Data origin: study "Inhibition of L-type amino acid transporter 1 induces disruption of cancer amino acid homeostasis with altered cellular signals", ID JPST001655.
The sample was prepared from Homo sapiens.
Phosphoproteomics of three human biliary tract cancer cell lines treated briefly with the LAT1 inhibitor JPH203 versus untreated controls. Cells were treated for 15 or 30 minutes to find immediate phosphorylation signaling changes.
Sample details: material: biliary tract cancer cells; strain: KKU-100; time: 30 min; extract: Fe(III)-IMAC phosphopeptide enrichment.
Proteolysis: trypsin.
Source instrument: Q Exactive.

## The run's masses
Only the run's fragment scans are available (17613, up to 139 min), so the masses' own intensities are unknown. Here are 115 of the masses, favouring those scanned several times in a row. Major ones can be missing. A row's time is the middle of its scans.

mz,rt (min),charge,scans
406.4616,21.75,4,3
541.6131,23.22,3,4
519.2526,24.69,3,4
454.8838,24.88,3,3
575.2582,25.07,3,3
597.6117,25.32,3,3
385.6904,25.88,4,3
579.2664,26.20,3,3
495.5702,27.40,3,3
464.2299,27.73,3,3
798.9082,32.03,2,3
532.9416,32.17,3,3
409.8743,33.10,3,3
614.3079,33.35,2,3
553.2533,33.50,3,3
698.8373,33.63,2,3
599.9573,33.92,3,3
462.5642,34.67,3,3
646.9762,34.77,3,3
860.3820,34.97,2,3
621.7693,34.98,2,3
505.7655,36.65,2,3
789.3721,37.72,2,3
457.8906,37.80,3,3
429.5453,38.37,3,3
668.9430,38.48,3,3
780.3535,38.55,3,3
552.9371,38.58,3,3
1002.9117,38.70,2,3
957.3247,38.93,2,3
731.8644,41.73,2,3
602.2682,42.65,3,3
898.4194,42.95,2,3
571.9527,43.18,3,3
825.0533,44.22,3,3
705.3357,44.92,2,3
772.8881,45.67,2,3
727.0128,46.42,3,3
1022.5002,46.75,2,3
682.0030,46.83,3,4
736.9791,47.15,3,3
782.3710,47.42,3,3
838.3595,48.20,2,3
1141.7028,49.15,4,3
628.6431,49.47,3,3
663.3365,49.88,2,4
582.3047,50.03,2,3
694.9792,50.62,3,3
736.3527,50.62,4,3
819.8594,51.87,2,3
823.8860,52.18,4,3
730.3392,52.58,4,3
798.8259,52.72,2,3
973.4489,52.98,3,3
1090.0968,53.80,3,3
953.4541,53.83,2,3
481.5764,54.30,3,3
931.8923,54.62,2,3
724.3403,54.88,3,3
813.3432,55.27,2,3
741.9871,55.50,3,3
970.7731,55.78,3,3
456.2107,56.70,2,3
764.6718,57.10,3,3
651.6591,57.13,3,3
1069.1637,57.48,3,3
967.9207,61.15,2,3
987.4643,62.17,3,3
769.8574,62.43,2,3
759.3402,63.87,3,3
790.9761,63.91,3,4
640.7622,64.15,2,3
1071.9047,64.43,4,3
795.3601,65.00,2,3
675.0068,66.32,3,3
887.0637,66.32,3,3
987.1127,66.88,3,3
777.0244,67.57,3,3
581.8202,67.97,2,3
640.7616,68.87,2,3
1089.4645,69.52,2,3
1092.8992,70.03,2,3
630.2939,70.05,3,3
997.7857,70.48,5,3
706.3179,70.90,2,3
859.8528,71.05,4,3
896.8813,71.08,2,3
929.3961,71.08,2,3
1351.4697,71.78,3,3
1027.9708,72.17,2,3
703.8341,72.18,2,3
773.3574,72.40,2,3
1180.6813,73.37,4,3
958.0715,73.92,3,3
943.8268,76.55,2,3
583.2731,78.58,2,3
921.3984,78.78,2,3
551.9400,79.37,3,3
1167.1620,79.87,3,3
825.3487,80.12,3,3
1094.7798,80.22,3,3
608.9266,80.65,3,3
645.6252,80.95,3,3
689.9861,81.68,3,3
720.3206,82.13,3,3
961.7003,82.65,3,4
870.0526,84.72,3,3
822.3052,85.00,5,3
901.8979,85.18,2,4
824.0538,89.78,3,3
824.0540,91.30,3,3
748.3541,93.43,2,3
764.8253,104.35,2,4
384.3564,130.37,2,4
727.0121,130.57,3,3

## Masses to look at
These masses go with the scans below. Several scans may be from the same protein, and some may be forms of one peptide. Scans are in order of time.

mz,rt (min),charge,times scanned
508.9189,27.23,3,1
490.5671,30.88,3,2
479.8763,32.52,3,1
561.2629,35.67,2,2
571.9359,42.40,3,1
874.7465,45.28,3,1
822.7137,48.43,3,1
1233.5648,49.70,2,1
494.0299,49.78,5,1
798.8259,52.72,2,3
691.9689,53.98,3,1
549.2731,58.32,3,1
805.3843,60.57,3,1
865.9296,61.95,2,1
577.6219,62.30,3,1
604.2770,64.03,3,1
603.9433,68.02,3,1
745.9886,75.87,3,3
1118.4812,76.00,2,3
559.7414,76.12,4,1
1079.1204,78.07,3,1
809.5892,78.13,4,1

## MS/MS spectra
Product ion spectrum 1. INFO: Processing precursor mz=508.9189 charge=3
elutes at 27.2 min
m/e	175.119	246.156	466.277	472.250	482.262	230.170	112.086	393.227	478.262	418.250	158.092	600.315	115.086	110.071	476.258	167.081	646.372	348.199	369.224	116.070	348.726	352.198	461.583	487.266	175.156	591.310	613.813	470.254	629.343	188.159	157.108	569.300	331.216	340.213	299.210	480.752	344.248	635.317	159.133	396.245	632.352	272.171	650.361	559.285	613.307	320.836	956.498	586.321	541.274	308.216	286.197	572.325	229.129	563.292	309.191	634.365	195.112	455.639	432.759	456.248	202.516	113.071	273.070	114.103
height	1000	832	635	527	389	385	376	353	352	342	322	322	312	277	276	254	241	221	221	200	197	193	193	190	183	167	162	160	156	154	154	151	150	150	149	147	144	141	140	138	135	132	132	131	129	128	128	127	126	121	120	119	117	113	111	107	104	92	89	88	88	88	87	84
Shortlist:
1. [+229.1629]-TSPGGRTS[+79.9663]PEAR [80%]
2. [+229.1629]-TSPGGRT[+79.9663]SPEAR [20%]
Positional isomers that this scan does not fully resolve.
Protein: Protein bicaudal D homolog 2 (BICD2, Q8TD16)
Marked peaks, taking the likeliest candidate: y1 (175.119); y2 (246.156); y4 (472.250); tag ion (230.170); imm R-NH3 (112.086); b6²⁺ (393.227); b8-H3PO4²⁺ (478.262); b2 (418.250); y1-NH3 (158.092); parent-H3PO4³⁺ (476.258); b10-H3PO4²⁺ (591.310); b5 (629.343); y1-H2O (157.108); b1 (331.216); y5-H3PO4 (541.274); b4 (572.325); y2-NH3 (229.129)

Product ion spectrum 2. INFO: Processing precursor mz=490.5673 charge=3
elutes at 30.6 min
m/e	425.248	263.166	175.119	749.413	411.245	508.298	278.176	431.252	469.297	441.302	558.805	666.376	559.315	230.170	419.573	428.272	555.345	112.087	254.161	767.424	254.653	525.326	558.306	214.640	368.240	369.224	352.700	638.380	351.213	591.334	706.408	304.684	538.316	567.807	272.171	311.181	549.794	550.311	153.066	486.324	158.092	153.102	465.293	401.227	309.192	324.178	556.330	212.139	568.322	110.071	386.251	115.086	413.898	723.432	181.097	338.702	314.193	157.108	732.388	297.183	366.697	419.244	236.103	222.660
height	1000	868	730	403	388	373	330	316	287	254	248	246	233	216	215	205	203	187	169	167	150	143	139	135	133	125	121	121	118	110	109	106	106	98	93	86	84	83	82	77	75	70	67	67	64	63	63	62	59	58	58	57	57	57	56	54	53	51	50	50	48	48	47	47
Shortlist: no peptide assigned

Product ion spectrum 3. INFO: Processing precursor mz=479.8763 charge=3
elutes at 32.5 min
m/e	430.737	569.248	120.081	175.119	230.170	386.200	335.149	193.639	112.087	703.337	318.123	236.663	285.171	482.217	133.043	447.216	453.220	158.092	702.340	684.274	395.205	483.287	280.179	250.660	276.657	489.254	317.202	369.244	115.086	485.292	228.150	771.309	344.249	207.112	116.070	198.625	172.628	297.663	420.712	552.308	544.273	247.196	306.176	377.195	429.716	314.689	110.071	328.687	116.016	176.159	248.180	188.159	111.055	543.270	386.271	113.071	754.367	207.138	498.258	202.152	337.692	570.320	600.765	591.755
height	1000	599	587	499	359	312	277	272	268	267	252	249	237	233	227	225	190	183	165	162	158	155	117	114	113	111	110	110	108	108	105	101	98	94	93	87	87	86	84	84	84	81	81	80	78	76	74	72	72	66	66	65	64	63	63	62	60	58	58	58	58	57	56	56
Shortlist:
1. [+229.1629]-RNS[+79.9663]SDSFC[+57.0215]R [90%]
2. [+229.1629]-RNSS[+79.9663]DSFC[+57.0215]R [10%]
Positional isomers that this scan does not fully resolve.
Protein: Tetratricopeptide repeat protein 14 (TTC14, Q96N46)
Marked peaks, taking the likeliest candidate: y4 (569.248); imm F (120.081); y1 (175.119); tag ion (230.170); b5-H3PO4²⁺ (386.200); y2 (335.149); b1²⁺ (193.639); imm R-NH3 (112.087); y2-NH3 (318.123); b3-H3PO4²⁺ (285.171); y3 (482.217); imm C(cam) (133.043); parent-H3PO4³⁺ (447.216); y1-NH3 (158.092); y5 (684.274); b2-NH3 (483.287); b2²⁺ (250.660); y6 (771.309); b6-H3PO4²⁺ (429.716); b4-H3PO4²⁺ (328.687); b1 (386.271)

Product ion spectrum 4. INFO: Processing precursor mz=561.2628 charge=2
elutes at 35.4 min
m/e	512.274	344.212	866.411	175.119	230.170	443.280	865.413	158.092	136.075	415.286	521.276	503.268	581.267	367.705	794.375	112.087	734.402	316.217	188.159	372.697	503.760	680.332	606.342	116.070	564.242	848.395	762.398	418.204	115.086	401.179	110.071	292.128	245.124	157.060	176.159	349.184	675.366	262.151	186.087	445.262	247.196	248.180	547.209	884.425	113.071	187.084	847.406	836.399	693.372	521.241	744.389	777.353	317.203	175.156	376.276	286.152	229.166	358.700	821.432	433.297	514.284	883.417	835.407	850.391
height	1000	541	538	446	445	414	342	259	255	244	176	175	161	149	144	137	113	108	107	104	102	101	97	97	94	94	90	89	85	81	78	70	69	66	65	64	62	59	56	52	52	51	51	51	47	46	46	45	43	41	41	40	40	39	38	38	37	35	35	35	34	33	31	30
Shortlist:
1. [+229.1629]-NVYS[+79.9663]SSR [80%]
2. [+229.1629]-NVYSS[+79.9663]SR [20%]
Positional isomers that this scan does not fully resolve.
Protein: Serine/arginine-rich splicing factor 10 (SRSF10, O75494)
Marked peaks, taking the likeliest candidate: parent-H3PO4²⁺ (512.274); b1 (344.212); y1 (175.119); tag ion (230.170); b2 (443.280); y1-NH3 (158.092); imm Y (136.075); a2 (415.286); y5-H3PO4 (581.267); imm R-NH3 (112.087); a1 (316.217); y6-H3PO4 (680.332); b3 (606.342); b5-H3PO4 (762.398); y4-H3PO4 (418.204); y2-NH3 (245.124); y3 (349.184); b4-H3PO4 (675.366); y2 (262.151)

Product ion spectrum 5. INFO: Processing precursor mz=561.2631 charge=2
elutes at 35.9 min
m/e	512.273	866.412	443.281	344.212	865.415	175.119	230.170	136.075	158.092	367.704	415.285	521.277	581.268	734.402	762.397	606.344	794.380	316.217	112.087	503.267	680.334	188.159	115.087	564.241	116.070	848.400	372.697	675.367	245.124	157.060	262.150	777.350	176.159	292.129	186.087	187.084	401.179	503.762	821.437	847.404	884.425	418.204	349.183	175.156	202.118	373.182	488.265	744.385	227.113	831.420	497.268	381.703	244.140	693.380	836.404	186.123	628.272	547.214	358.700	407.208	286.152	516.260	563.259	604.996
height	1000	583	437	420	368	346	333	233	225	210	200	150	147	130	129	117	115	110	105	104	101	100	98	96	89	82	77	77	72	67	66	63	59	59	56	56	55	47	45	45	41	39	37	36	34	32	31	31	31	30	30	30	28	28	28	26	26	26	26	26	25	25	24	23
Shortlist:
1. [+229.1629]-NVYS[+79.9663]SSR [65%]
2. [+229.1629]-NVYSS[+79.9663]SR [30%]
Positional isomers that this scan does not fully resolve.
Protein: Serine/arginine-rich splicing factor 10 (SRSF10, O75494)
Marked peaks, taking the likeliest candidate: parent-H3PO4²⁺ (512.273); b2 (443.281); b1 (344.212); y1 (175.119); tag ion (230.170); imm Y (136.075); y1-NH3 (158.092); a2 (415.285); y5-H3PO4 (581.268); b5-H3PO4 (762.397); b3 (606.344); a1 (316.217); imm R-NH3 (112.087); y6-H3PO4 (680.334); b4-H3PO4 (675.367); y2-NH3 (245.124); y2 (262.150); y4-H3PO4 (418.204); y3 (349.183); y2-H2O (244.140)

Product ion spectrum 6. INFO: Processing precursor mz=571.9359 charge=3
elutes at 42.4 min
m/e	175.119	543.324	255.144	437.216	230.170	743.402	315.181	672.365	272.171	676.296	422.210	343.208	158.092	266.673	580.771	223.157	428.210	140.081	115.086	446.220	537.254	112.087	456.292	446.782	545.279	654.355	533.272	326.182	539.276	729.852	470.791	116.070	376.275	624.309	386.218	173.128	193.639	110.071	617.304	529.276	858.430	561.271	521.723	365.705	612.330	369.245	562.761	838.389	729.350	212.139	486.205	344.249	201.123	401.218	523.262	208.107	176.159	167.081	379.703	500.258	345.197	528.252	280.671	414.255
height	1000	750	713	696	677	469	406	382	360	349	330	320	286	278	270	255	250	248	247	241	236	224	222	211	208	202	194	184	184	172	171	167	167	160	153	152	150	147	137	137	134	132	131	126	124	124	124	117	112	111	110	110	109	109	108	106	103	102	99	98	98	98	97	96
Shortlist:
1. [+229.1629]-RSSS[+79.9663]EDAESLAPR [95%]
Protein: La-related protein 7 (LARP7, Q4G0J3)
Marked peaks: y1 (175.119); y5 (543.324); y2-NH3 (255.144); b6-H3PO4²⁺ (437.216); tag ion (230.170); y7 (743.402); b4-H3PO4²⁺ (315.181); y6 (672.365); y2 (272.171); y3 (343.208); y1-NH3 (158.092); b9-H3PO4²⁺ (580.771); b8-H3PO4²⁺ (537.254); imm R-NH3 (112.087); y4 (456.292); y6-H2O (654.355); y3-NH3 (326.182); parent-H3PO4³⁺ (539.276); int(SL-CO) (173.128); b1²⁺ (193.639); y8 (858.430); b7²⁺ (521.723); b6²⁺ (486.205); int(SL) (201.123); b5-H3PO4²⁺ (379.703); b3²⁺ (280.671)

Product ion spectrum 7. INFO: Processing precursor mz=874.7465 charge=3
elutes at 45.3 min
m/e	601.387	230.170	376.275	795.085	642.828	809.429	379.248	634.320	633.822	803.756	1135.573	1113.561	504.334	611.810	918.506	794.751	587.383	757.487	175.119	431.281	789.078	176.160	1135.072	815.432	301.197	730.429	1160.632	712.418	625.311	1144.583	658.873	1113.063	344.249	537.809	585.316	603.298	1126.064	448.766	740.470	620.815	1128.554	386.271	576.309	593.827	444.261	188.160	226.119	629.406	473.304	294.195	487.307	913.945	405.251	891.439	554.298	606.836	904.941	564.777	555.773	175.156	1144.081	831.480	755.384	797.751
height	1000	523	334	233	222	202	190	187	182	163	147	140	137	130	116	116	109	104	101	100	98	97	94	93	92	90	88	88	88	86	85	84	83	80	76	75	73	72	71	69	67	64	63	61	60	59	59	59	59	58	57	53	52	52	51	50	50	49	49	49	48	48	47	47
Shortlist:
1. [+229.1629]-RSRPT[+79.9663]SEGSDIES[+79.9663]TEPQK[+229.1629] [65%]
2. [+229.1629]-RSRPTS[+79.9663]EGSDIES[+79.9663]TEPQK[+229.1629] [15%]
3. [+229.1629]-RSRPT[+79.9663]SEGSDIEST[+79.9663]EPQK[+229.1629] [5%]
Positional isomers that this scan does not fully resolve.
Protein: La-related protein 7 (LARP7, Q4G0J3)
Marked peaks, taking the likeliest candidate: y3 (601.387); tag ion (230.170); y1 (376.275); b10-H3PO4²⁺ (642.828); y2 (504.334); y3²⁺ (301.197); y4 (730.429); y4-H2O (712.418); b9-H3PO4²⁺ (585.316); b6-H3PO4²⁺ (448.766); b1 (386.271); b3 (629.406); b2 (473.304); y2-NH3 (487.307); b5-H3PO4²⁺ (405.251); y5 (831.480)

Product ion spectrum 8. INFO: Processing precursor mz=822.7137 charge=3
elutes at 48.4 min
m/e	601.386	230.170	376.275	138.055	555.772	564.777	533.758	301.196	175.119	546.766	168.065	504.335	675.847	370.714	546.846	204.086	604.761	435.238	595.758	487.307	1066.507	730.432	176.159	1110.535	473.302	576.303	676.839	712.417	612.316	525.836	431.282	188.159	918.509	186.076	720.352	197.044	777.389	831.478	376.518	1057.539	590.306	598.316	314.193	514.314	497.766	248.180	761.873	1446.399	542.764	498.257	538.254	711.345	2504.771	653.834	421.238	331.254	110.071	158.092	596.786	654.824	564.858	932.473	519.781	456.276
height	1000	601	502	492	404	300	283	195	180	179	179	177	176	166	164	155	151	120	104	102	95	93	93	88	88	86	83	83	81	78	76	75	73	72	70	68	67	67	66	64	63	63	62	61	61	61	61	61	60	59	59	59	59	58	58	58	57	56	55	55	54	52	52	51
Shortlist:
1. [+229.1629]-SRPTS[+79.9663]EGS[+79.9663]DIESTEPQK[+229.1629] [75%]
2. [+229.1629]-SRPT[+79.9663]SEGS[+79.9663]DIESTEPQK[+229.1629] [20%]
Positional isomers that this scan does not fully resolve.
Protein: La-related protein 7 (LARP7, Q4G0J3)
Marked peaks, taking the likeliest candidate: y3 (601.386); tag ion (230.170); y1 (376.275); y3²⁺ (301.196); y2 (504.335); b5-H3PO4²⁺ (370.714); b9-H3PO4²⁺ (604.761); b6-H3PO4²⁺ (435.238); y2-NH3 (487.307); y4 (730.432); b2 (473.302); y4-H2O (712.417); y6 (918.509); y5 (831.478); b2-NH3 (456.276)

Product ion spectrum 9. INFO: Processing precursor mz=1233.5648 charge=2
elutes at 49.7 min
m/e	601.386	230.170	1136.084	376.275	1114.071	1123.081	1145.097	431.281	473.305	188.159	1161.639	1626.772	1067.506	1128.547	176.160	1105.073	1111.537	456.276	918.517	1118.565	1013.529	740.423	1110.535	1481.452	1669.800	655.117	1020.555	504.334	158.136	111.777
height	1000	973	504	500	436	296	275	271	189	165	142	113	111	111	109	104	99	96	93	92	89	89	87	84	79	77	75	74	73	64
Shortlist:
1. [+229.1629]-SRPTS[+79.9663]EGSDIES[+79.9663]TEPQK[+229.1629] [20%]
2. [+229.1629]-SRPTSEGS[+79.9663]DIES[+79.9663]TEPQK[+229.1629] [20%]
3. [+229.1629]-SRPTS[+79.9663]EGSDIEST[+79.9663]EPQK[+229.1629] [10%]
4. [+229.1629]-SRPTSEGS[+79.9663]DIEST[+79.9663]EPQK[+229.1629] [10%]
Positional isomers that this scan does not fully resolve.
Protein: La-related protein 7 (LARP7, Q4G0J3), if the peptide is right
Marked peaks, taking the likeliest candidate: y3 (601.386); tag ion (230.170); y1 (376.275); b2 (473.305); b9-H3PO4 (1128.547); b2-NH3 (456.276); b8-H3PO4 (1013.529); b5-H3PO4 (740.423); y2 (504.334)

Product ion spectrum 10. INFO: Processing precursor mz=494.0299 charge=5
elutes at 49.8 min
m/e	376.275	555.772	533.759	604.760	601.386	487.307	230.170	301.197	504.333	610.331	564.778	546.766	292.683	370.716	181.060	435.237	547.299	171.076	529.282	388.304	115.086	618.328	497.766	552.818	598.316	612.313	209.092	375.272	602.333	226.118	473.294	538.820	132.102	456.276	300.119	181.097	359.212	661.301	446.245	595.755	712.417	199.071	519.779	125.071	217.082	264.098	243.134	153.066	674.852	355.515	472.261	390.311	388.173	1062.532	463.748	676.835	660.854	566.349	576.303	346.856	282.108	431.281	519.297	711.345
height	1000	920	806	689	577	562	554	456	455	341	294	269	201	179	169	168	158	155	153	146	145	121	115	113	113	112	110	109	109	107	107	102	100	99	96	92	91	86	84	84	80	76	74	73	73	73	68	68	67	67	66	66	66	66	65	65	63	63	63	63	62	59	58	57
Shortlist:
1. [+229.1629]-SRPTS[+79.9663]EGS[+79.9663]DIESTEPQK[+229.1629] [65%]
2. [+229.1629]-SRPT[+79.9663]SEGS[+79.9663]DIESTEPQK[+229.1629] [25%]
Positional isomers that this scan does not fully resolve.
Protein: La-related protein 7 (LARP7, Q4G0J3)
Marked peaks, taking the likeliest candidate: y1 (376.275); b9-H3PO4²⁺ (604.760); y3 (601.386); y2-NH3 (487.307); tag ion (230.170); y3²⁺ (301.197); y2 (504.333); y3-NH3²⁺ (292.683); b5-H3PO4²⁺ (370.716); b6-H3PO4²⁺ (435.237); b2-NH3 (456.276); b10-H3PO4²⁺ (661.301); y4-H2O (712.417); b7-H3PO4²⁺ (463.748)

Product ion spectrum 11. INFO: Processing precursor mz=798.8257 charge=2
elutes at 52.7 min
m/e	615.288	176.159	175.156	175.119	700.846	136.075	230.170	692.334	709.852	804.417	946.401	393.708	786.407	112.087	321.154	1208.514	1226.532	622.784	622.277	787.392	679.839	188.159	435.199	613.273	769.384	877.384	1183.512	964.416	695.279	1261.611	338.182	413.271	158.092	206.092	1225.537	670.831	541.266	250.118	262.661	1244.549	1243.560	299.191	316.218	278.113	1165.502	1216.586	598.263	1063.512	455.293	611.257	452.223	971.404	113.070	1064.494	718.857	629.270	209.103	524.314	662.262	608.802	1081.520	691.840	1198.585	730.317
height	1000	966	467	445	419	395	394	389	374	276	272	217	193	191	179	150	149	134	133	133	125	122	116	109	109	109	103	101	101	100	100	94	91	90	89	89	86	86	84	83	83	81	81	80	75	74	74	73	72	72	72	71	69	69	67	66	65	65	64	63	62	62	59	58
Shortlist:
1. [+229.1629]-S[+79.9663]RS[+79.9663]FDYNYR [99%]
Protein: Serine/arginine-rich splicing factor 10 (SRSF10, O75494)
Marked peaks: y4 (615.288); y1 (175.119); imm Y (136.075); tag ion (230.170); y7-H3PO4 (946.401); imm R-NH3 (112.087); y2-NH3 (321.154); y3-NH3 (435.199); y6 (877.384); y2 (338.182); y1-NH3 (158.092); y4-NH3 (598.263); b2-H3PO4 (455.293); y3 (452.223); y5 (730.317)

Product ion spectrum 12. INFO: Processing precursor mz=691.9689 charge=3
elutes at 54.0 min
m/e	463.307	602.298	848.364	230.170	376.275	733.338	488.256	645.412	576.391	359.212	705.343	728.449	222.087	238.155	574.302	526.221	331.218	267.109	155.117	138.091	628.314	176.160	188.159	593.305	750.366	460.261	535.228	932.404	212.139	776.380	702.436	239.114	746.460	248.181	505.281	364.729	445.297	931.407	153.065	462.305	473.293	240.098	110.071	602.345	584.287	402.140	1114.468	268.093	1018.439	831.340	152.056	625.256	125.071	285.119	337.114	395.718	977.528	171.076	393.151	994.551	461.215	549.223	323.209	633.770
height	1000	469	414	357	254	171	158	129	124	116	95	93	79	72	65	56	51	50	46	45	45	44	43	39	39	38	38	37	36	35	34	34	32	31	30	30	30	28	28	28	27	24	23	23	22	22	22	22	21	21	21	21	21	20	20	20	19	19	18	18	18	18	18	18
Shortlist:
1. [+229.1629]-EENMDTS[+79.9663]NTS[+79.9663]ISK[+229.1629] [70%]
2. [+229.1629]-EENMDT[+79.9663]SNTS[+79.9663]ISK[+229.1629] [25%]
Positional isomers that this scan does not fully resolve.
Protein: La-related protein 7 (LARP7, Q4G0J3)
Marked peaks, taking the likeliest candidate: y2 (463.307); b3 (602.298); b5 (848.364); tag ion (230.170); y1 (376.275); b4 (733.338); b2 (488.256); y4-H3PO4 (645.412); y3 (576.391); b1 (359.212); a4 (705.343); a3 (574.302); a1 (331.218); a2 (460.261); y5-H3PO4 (746.460); y2-H2O (445.297); b6-H2O (931.407); b3-H2O (584.287); b7-H3PO4 (1018.439); b5-NH3 (831.340); y4-H3PO4²⁺ (323.209)

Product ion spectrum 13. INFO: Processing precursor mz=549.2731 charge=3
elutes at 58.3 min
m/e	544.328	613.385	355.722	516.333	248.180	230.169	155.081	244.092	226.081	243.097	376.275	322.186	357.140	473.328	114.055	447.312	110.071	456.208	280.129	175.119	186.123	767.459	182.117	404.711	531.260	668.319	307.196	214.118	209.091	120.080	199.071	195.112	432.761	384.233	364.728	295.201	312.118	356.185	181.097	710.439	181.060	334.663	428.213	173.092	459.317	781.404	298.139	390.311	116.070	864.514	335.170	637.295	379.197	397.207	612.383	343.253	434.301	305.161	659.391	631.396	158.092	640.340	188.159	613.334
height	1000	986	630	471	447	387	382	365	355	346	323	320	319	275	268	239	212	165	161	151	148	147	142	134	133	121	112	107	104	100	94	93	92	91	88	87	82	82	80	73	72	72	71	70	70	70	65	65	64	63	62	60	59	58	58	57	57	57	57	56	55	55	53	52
Shortlist:
1. [+42.0106]-AENVVEPGPPS[+79.9663]AK[+229.1629] [99%]
Protein: Histone acetyltransferase p300 (EP300, Q09472)
Marked peaks: y4-H3PO4 (613.385); y5-H3PO4²⁺ (355.722); y3-H3PO4 (516.333); tag ion (230.169); b2 (243.097); y1 (376.275); b3 (357.140); b1 (114.055); y2 (447.312); b4 (456.208); y6-H3PO4 (767.459); y5²⁺ (404.711); y4-H3PO4²⁺ (307.196); y7-H3PO4²⁺ (432.761); y6-H3PO4²⁺ (384.233); y4²⁺ (356.185); y5-H3PO4 (710.439); a4 (428.213); y7-H3PO4 (864.514)

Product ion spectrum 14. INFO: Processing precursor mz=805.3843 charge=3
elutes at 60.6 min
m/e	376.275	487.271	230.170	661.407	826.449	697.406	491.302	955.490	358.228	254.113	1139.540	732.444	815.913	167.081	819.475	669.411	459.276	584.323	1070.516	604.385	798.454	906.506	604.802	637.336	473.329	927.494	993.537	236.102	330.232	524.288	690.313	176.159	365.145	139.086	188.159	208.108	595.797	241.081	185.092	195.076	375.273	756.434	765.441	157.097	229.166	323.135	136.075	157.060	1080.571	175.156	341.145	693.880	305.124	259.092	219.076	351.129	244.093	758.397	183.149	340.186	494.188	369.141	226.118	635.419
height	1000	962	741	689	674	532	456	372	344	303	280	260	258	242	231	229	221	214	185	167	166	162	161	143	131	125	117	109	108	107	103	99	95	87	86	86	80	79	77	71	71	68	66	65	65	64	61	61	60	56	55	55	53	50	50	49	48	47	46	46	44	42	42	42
Shortlist:
1. [+229.1629]-QEPLEEDS[+79.9663]PSSSSAGLDK[+229.1629] [98%]
Protein: Fos-related antigen 2 (FOSL2, P15408)
Marked peaks: y1 (376.275); b2 (487.271); tag ion (230.170); y4 (661.407); b5 (826.449); b4 (697.406); y2 (491.302); b6 (955.490); b1 (358.228); b8-H3PO4 (1139.540); y5 (732.444); int(PS-H2O) (167.081); y6 (819.475); a4 (669.411); a2 (459.276); b3 (584.323); b7 (1070.516); y3 (604.385); a5 (798.454); y7 (906.506); a6 (927.494); y8 (993.537); a1 (330.232); int(EE-H2O) (241.081); int(PS) (185.092); int(PS-CO) (157.097); y9 (1080.571); int(EE) (259.092); int(EPL) (340.186)

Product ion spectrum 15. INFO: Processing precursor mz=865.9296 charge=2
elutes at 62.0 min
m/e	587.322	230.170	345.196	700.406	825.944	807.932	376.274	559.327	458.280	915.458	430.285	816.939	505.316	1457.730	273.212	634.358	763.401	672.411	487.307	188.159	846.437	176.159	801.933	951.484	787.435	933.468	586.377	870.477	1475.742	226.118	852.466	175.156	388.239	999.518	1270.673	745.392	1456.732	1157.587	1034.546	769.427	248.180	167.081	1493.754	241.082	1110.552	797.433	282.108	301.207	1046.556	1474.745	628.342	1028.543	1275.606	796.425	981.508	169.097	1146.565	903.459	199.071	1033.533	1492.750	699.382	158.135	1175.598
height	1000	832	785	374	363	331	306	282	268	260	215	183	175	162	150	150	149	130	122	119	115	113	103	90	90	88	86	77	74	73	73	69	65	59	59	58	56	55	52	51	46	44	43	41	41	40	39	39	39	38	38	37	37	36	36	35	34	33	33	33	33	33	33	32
Shortlist:
1. [+229.1629]-DIEIST[+79.9663]EEEK[+229.1629] [98%]
Protein: La-related protein 7 (LARP7, Q4G0J3)
Marked peaks: b3 (587.322); tag ion (230.170); b1 (345.196); b4 (700.406); y1 (376.274); a3 (559.327); b2 (458.280); a2 (430.285); parent-H3PO4²⁺ (816.939); y2 (505.316); y3 (634.358); y4 (763.401); a4 (672.411); y2-H2O (487.307); y5-H3PO4 (846.437); b5 (787.435); y6-H3PO4 (933.468); b6-H3PO4 (870.477); b7-H3PO4 (999.518); y4-H2O (745.392); b5-H2O (769.427); y7-H3PO4 (1046.556); y8-H3PO4 (1175.598)

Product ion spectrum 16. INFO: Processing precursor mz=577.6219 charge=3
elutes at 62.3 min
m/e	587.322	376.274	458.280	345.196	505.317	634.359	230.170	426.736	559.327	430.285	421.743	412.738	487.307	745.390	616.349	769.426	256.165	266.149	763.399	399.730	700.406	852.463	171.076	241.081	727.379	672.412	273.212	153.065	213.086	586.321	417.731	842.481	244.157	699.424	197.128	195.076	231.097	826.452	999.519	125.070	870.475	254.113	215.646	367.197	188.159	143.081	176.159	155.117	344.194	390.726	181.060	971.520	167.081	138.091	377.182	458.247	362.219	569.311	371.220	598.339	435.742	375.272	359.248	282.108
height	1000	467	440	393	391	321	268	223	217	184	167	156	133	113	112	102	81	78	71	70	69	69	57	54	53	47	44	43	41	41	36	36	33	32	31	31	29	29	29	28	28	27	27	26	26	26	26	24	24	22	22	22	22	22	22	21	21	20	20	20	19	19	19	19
Same neutral mass as scan 15, at another charge and at about the same time. A modification may sit on another residue here, which would move the fragments between the two sites. The peaks in common include that scan's b1, b2, b3, b4, y1, y2, y3 and y4.
Shortlist:
1. [+229.1629]-DIEIS[+79.9663]TEEEK[+229.1629] [90%]
2. [+229.1629]-DIEIST[+79.9663]EEEK[+229.1629] [10%]
Positional isomers that this scan does not fully resolve.
Protein: La-related protein 7 (LARP7, Q4G0J3)
Marked peaks, taking the likeliest candidate: b3 (587.322); y1 (376.274); b2 (458.280); b1 (345.196); y2 (505.317); y3 (634.359); tag ion (230.170); a3 (559.327); a2 (430.285); y2-H2O (487.307); y4-H2O (745.390); y3-H2O (616.349); b5-H3PO4 (769.426); y4 (763.399); b4 (700.406); a4 (672.412); int(TE-H2O) (213.086); y2-H2O²⁺ (244.157); int(TE) (231.097); b7-H3PO4 (999.519); b6-H3PO4 (870.475); b3-H2O (569.311); y1-NH3 (359.248)

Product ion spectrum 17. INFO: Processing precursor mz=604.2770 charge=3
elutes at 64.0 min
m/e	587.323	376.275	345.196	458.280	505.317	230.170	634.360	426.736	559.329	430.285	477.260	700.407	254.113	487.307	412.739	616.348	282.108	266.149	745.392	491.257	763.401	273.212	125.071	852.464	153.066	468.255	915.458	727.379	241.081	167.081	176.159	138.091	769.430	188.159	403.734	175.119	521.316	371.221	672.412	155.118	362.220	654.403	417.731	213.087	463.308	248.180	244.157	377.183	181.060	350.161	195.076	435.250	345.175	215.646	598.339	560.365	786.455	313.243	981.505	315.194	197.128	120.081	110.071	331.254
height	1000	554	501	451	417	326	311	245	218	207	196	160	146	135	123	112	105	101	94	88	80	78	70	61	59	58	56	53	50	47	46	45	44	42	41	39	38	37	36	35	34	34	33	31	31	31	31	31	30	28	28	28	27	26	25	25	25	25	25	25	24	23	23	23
Against scan 15, this peptide measures about 79.96 Da heavier. The peaks in common include that scan's b1, b2, b3, b4, y1, y2, y3 and y4.
Shortlist:
1. [+229.1629]-DIEIS[+79.9663]T[+79.9663]EEEK[+229.1629] [99%]
Protein: La-related protein 7 (LARP7, Q4G0J3)
Marked peaks: b3 (587.323); y1 (376.275); b1 (345.196); b2 (458.280); y2 (505.317); tag ion (230.170); y3 (634.360); a3 (559.329); a2 (430.285); b4 (700.407); y2-H2O (487.307); y3-H2O (616.348); y4-H2O (745.392); y4 (763.401); b5-H3PO4 (769.430); a4 (672.412); y2-H2O²⁺ (244.157)

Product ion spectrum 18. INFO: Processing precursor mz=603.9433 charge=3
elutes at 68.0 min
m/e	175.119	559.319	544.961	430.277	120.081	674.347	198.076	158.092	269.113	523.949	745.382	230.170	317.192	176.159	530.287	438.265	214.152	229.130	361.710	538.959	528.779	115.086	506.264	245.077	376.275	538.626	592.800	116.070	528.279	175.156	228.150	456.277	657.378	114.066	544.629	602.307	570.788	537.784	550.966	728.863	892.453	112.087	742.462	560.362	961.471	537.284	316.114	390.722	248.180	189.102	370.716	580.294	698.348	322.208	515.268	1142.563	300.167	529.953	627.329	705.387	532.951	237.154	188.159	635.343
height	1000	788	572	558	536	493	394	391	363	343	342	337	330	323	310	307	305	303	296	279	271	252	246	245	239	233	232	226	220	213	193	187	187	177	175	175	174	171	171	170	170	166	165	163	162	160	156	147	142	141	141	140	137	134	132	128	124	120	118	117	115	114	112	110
Shortlist:
1. [+229.1629]-SRPT[+79.9663]S[+79.9663]FADELAAR [80%]
2. [+229.1629]-S[+79.9663]RPTS[+79.9663]FADELAAR [15%]
Positional isomers that this scan does not fully resolve.
Protein: WASH complex subunit 2A (WASHC2A, Q641Q2) (or a close relative)
Marked peaks, taking the likeliest candidate: y1 (175.119); y5 (559.319); y4 (430.277); imm F (120.081); y6 (674.347); y1-NH3 (158.092); y7 (745.382); tag ion (230.170); y3 (317.192); y2-NH3 (229.130); b2-H2O²⁺ (228.150); b2-NH3 (456.277); y8 (892.453); imm R-NH3 (112.087); y9-H3PO4 (961.471); int(ADE) (316.114); y3-NH3 (300.167); b2²⁺ (237.154)

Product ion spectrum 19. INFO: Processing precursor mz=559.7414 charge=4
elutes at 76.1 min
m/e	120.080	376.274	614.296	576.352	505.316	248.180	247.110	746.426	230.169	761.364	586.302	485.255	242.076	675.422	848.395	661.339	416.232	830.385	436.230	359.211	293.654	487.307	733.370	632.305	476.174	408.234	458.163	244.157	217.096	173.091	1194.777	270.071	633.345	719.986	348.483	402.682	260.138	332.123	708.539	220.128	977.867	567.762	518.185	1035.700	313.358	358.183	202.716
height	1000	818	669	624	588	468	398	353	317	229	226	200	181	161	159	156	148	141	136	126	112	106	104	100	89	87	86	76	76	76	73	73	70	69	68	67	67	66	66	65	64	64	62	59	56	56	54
Shortlist:
1. [+229.1629]-EGS[+79.9663]EFSFS[+79.9663]DGEVAEK[+229.1629] [55%]
2. [+229.1629]-EGSEFS[+79.9663]FS[+79.9663]DGEVAEK[+229.1629] [40%]
Positional isomers that this scan does not fully resolve.
Protein: Serine/threonine-protein kinase RIO2 (RIOK2, Q9BVS4)
Marked peaks, taking the likeliest candidate: imm F (120.080); y1 (376.274); b4-H3PO4 (614.296); y3 (576.352); y2 (505.316); tag ion (230.169); b5-H3PO4 (761.364); b3-H3PO4 (485.255); y4 (675.422); b6-H3PO4 (848.395); b2 (416.232); b1 (359.211); y2-H2O (487.307); y2-H2O²⁺ (244.157)

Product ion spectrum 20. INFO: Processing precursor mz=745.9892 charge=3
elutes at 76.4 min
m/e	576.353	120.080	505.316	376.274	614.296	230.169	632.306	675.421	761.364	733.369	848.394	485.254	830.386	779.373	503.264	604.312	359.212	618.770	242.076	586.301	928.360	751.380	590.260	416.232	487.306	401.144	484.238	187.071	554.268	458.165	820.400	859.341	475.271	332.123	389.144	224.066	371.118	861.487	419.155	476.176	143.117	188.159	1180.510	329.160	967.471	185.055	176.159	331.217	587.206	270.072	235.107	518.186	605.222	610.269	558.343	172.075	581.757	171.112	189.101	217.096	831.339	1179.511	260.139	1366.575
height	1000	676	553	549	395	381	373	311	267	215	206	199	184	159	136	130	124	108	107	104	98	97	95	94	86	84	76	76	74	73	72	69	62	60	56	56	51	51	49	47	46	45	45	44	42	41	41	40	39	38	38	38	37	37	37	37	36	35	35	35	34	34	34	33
Shortlist:
1. [+229.1629]-EGSEFS[+79.9663]FS[+79.9663]DGEVAEK[+229.1629] [99%]
Protein: Serine/threonine-protein kinase RIO2 (RIOK2, Q9BVS4)
Marked peaks: y3 (576.353); imm F (120.080); y2 (505.316); y1 (376.274); b4-H2O (614.296); tag ion (230.169); b4 (632.306); y4 (675.421); b5-H2O (761.364); b6-H3PO4 (848.394); b3-H2O (485.254); b5 (779.373); b3 (503.264); a4 (604.312); b1 (359.212); b6-H2O (928.360); a5 (751.380); b2 (416.232); y2-H2O (487.306); int(GE) (187.071); a3 (475.271); y6 (861.487); int(VA-CO) (143.117); a1 (331.217); y3-H2O (558.343); int(VA) (171.112)

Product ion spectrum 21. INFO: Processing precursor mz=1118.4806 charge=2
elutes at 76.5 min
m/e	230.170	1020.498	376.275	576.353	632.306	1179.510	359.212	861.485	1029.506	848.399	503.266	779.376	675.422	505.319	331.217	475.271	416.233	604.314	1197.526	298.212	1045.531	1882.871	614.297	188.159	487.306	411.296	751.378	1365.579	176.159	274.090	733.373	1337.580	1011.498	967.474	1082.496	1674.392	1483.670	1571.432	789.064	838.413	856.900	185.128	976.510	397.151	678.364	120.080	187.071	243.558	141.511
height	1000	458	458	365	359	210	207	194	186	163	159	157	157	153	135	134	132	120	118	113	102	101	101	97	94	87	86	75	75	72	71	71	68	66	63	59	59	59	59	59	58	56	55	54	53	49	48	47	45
Same neutral mass as scan 20, in a different charge state and at about the same time. Shared peaks include scan 20's b3, b4, b5, y1, y2, y3, y4 and y6.
Shortlist:
1. [+229.1629]-EGSEFS[+79.9663]FS[+79.9663]DGEVAEK[+229.1629] [99%]
Protein: Serine/threonine-protein kinase RIO2 (RIOK2, Q9BVS4)
Marked peaks: tag ion (230.170); y1 (376.275); y3 (576.353); b4 (632.306); b1 (359.212); y6 (861.485); b6-H3PO4 (848.399); b3 (503.266); b5 (779.376); y4 (675.422); y2 (505.319); a1 (331.217); a3 (475.271); b2 (416.233); a4 (604.314); y8-H3PO4 (1045.531); b4-H2O (614.297); y2-H2O (487.306); a5 (751.378); y7 (976.510); imm F (120.080); int(GE) (187.071)

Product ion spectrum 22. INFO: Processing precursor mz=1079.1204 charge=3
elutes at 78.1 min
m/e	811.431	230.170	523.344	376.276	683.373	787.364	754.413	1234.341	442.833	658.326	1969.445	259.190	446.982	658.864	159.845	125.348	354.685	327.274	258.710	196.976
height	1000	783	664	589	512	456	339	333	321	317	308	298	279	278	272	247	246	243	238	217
Shortlist:
1. [+229.1629]-TES[+79.9663]EEEEENASLDEQDS[+79.9663]LGAC[+57.0215]FK[+229.1629] [30%]
2. [+229.1629]-TES[+79.9663]EEEEENAS[+79.9663]LDEQDSLGAC[+57.0215]FK[+229.1629] [25%]
3. [+229.1629]-T[+79.9663]ESEEEEENASLDEQDS[+79.9663]LGAC[+57.0215]FK[+229.1629] [20%]
4. [+229.1629]-T[+79.9663]ESEEEEENAS[+79.9663]LDEQDSLGAC[+57.0215]FK[+229.1629] [15%]
Positional isomers that this scan does not fully resolve.
Protein: Histone lysine demethylase PHF8 (PHF8, Q9UPP1)
Marked peaks, taking the likeliest candidate: y5 (811.431); tag ion (230.170); y2 (523.344); y1 (376.276); y3 (683.373); b5-H3PO4 (787.364); y4 (754.413); b4-H3PO4 (658.326)

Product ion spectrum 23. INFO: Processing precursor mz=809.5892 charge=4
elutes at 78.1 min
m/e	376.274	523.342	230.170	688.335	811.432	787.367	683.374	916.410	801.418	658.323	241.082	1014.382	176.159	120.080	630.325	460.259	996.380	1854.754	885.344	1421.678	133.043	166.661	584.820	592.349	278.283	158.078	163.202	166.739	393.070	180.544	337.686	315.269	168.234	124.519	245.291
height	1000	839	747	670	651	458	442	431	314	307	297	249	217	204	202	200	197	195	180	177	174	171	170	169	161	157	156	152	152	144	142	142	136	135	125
Shortlist:
1. [+229.1629]-TES[+79.9663]EEEEENAS[+79.9663]LDEQDSLGAC[+57.0215]FK[+229.1629] [50%]
2. [+229.1629]-TES[+79.9663]EEEEENASLDEQDS[+79.9663]LGAC[+57.0215]FK[+229.1629] [40%]
Positional isomers that this scan does not fully resolve.
Protein: Histone lysine demethylase PHF8 (PHF8, Q9UPP1)
Marked peaks, taking the likeliest candidate: y1 (376.274); y2 (523.342); tag ion (230.170); y5 (811.432); b5-H3PO4 (787.367); y3 (683.374); b6-H3PO4 (916.410); b4-H3PO4 (658.323); b6 (1014.382); imm F (120.080); b2 (460.259); b6-H2O (996.380); b5 (885.344); imm C(cam) (133.043)

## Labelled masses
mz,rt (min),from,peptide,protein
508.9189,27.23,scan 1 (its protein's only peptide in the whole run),[+229.1629]-TSPGGRTS[+79.9663]PEAR (site uncertain),BICD2 (rests on one peptide)
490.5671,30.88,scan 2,unknown,-
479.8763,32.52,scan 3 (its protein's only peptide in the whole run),[+229.1629]-RNS[+79.9663]SDSFC[+57.0215]R (site uncertain),TTC14 (rests on one peptide)
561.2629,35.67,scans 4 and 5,[+229.1629]-NVYS[+79.9663]SSR (site uncertain),SRSF10
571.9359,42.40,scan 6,[+229.1629]-RSSS[+79.9663]EDAESLAPR,LARP7
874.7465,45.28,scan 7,[+229.1629]-RSRPT[+79.9663]SEGSDIES[+79.9663]TEPQK[+229.1629] (site uncertain),LARP7
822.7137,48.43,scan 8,[+229.1629]-SRPTS[+79.9663]EGS[+79.9663]DIESTEPQK[+229.1629] (site uncertain),LARP7
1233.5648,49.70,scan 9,[+229.1629]-SRPTS[+79.9663]EGSDIES[+79.9663]TEPQK[+229.1629] (only a guess),"LARP7, if the peptide is right"
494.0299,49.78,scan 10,[+229.1629]-SRPTS[+79.9663]EGS[+79.9663]DIESTEPQK[+229.1629] (site uncertain),LARP7
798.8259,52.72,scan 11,[+229.1629]-S[+79.9663]RS[+79.9663]FDYNYR,SRSF10
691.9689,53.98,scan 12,[+229.1629]-EENMDTS[+79.9663]NTS[+79.9663]ISK[+229.1629] (site uncertain),LARP7
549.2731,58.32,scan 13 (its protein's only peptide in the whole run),[+42.0106]-AENVVEPGPPS[+79.9663]AK[+229.1629],EP300 (rests on one peptide)
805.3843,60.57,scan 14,[+229.1629]-QEPLEEDS[+79.9663]PSSSSAGLDK[+229.1629],FOSL2
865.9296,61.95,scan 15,[+229.1629]-DIEIST[+79.9663]EEEK[+229.1629],LARP7
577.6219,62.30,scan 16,[+229.1629]-DIEIS[+79.9663]TEEEK[+229.1629] (site uncertain),LARP7
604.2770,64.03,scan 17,[+229.1629]-DIEIS[+79.9663]T[+79.9663]EEEK[+229.1629],LARP7
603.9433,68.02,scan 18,[+229.1629]-SRPT[+79.9663]S[+79.9663]FADELAAR (site uncertain),WASHC2A (or a close relative)
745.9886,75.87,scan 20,[+229.1629]-EGSEFS[+79.9663]FS[+79.9663]DGEVAEK[+229.1629],RIOK2
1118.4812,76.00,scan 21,[+229.1629]-EGSEFS[+79.9663]FS[+79.9663]DGEVAEK[+229.1629],RIOK2
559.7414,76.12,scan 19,[+229.1629]-EGS[+79.9663]EFSFS[+79.9663]DGEVAEK[+229.1629] (site uncertain),RIOK2
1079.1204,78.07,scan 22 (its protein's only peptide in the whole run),[+229.1629]-TES[+79.9663]EEEEENASLDEQDS[+79.9663]LGAC[+57.0215]FK[+229.1629] (site uncertain),PHF8 (rests on one peptide)
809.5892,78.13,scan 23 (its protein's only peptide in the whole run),[+229.1629]-TES[+79.9663]EEEEENAS[+79.9663]LDEQDSLGAC[+57.0215]FK[+229.1629] (site uncertain),PHF8 (rests on one peptide)

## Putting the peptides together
- Scans 4, 5 and 11: 2 peptides of Serine/arginine-rich splicing factor 10 (SRSF10, O75494). These scans cover residues 103-109 and 131-139 of its 262 residues.
- Scans 6, 7, 8, 10, 12, 15, 16 and 17: 5 peptides of La-related protein 7 (LARP7, Q4G0J3). These scans cover residues 238-250, 253-270, 297-309 and 333-342 of its 582 residues. Scan 9 may belong here too.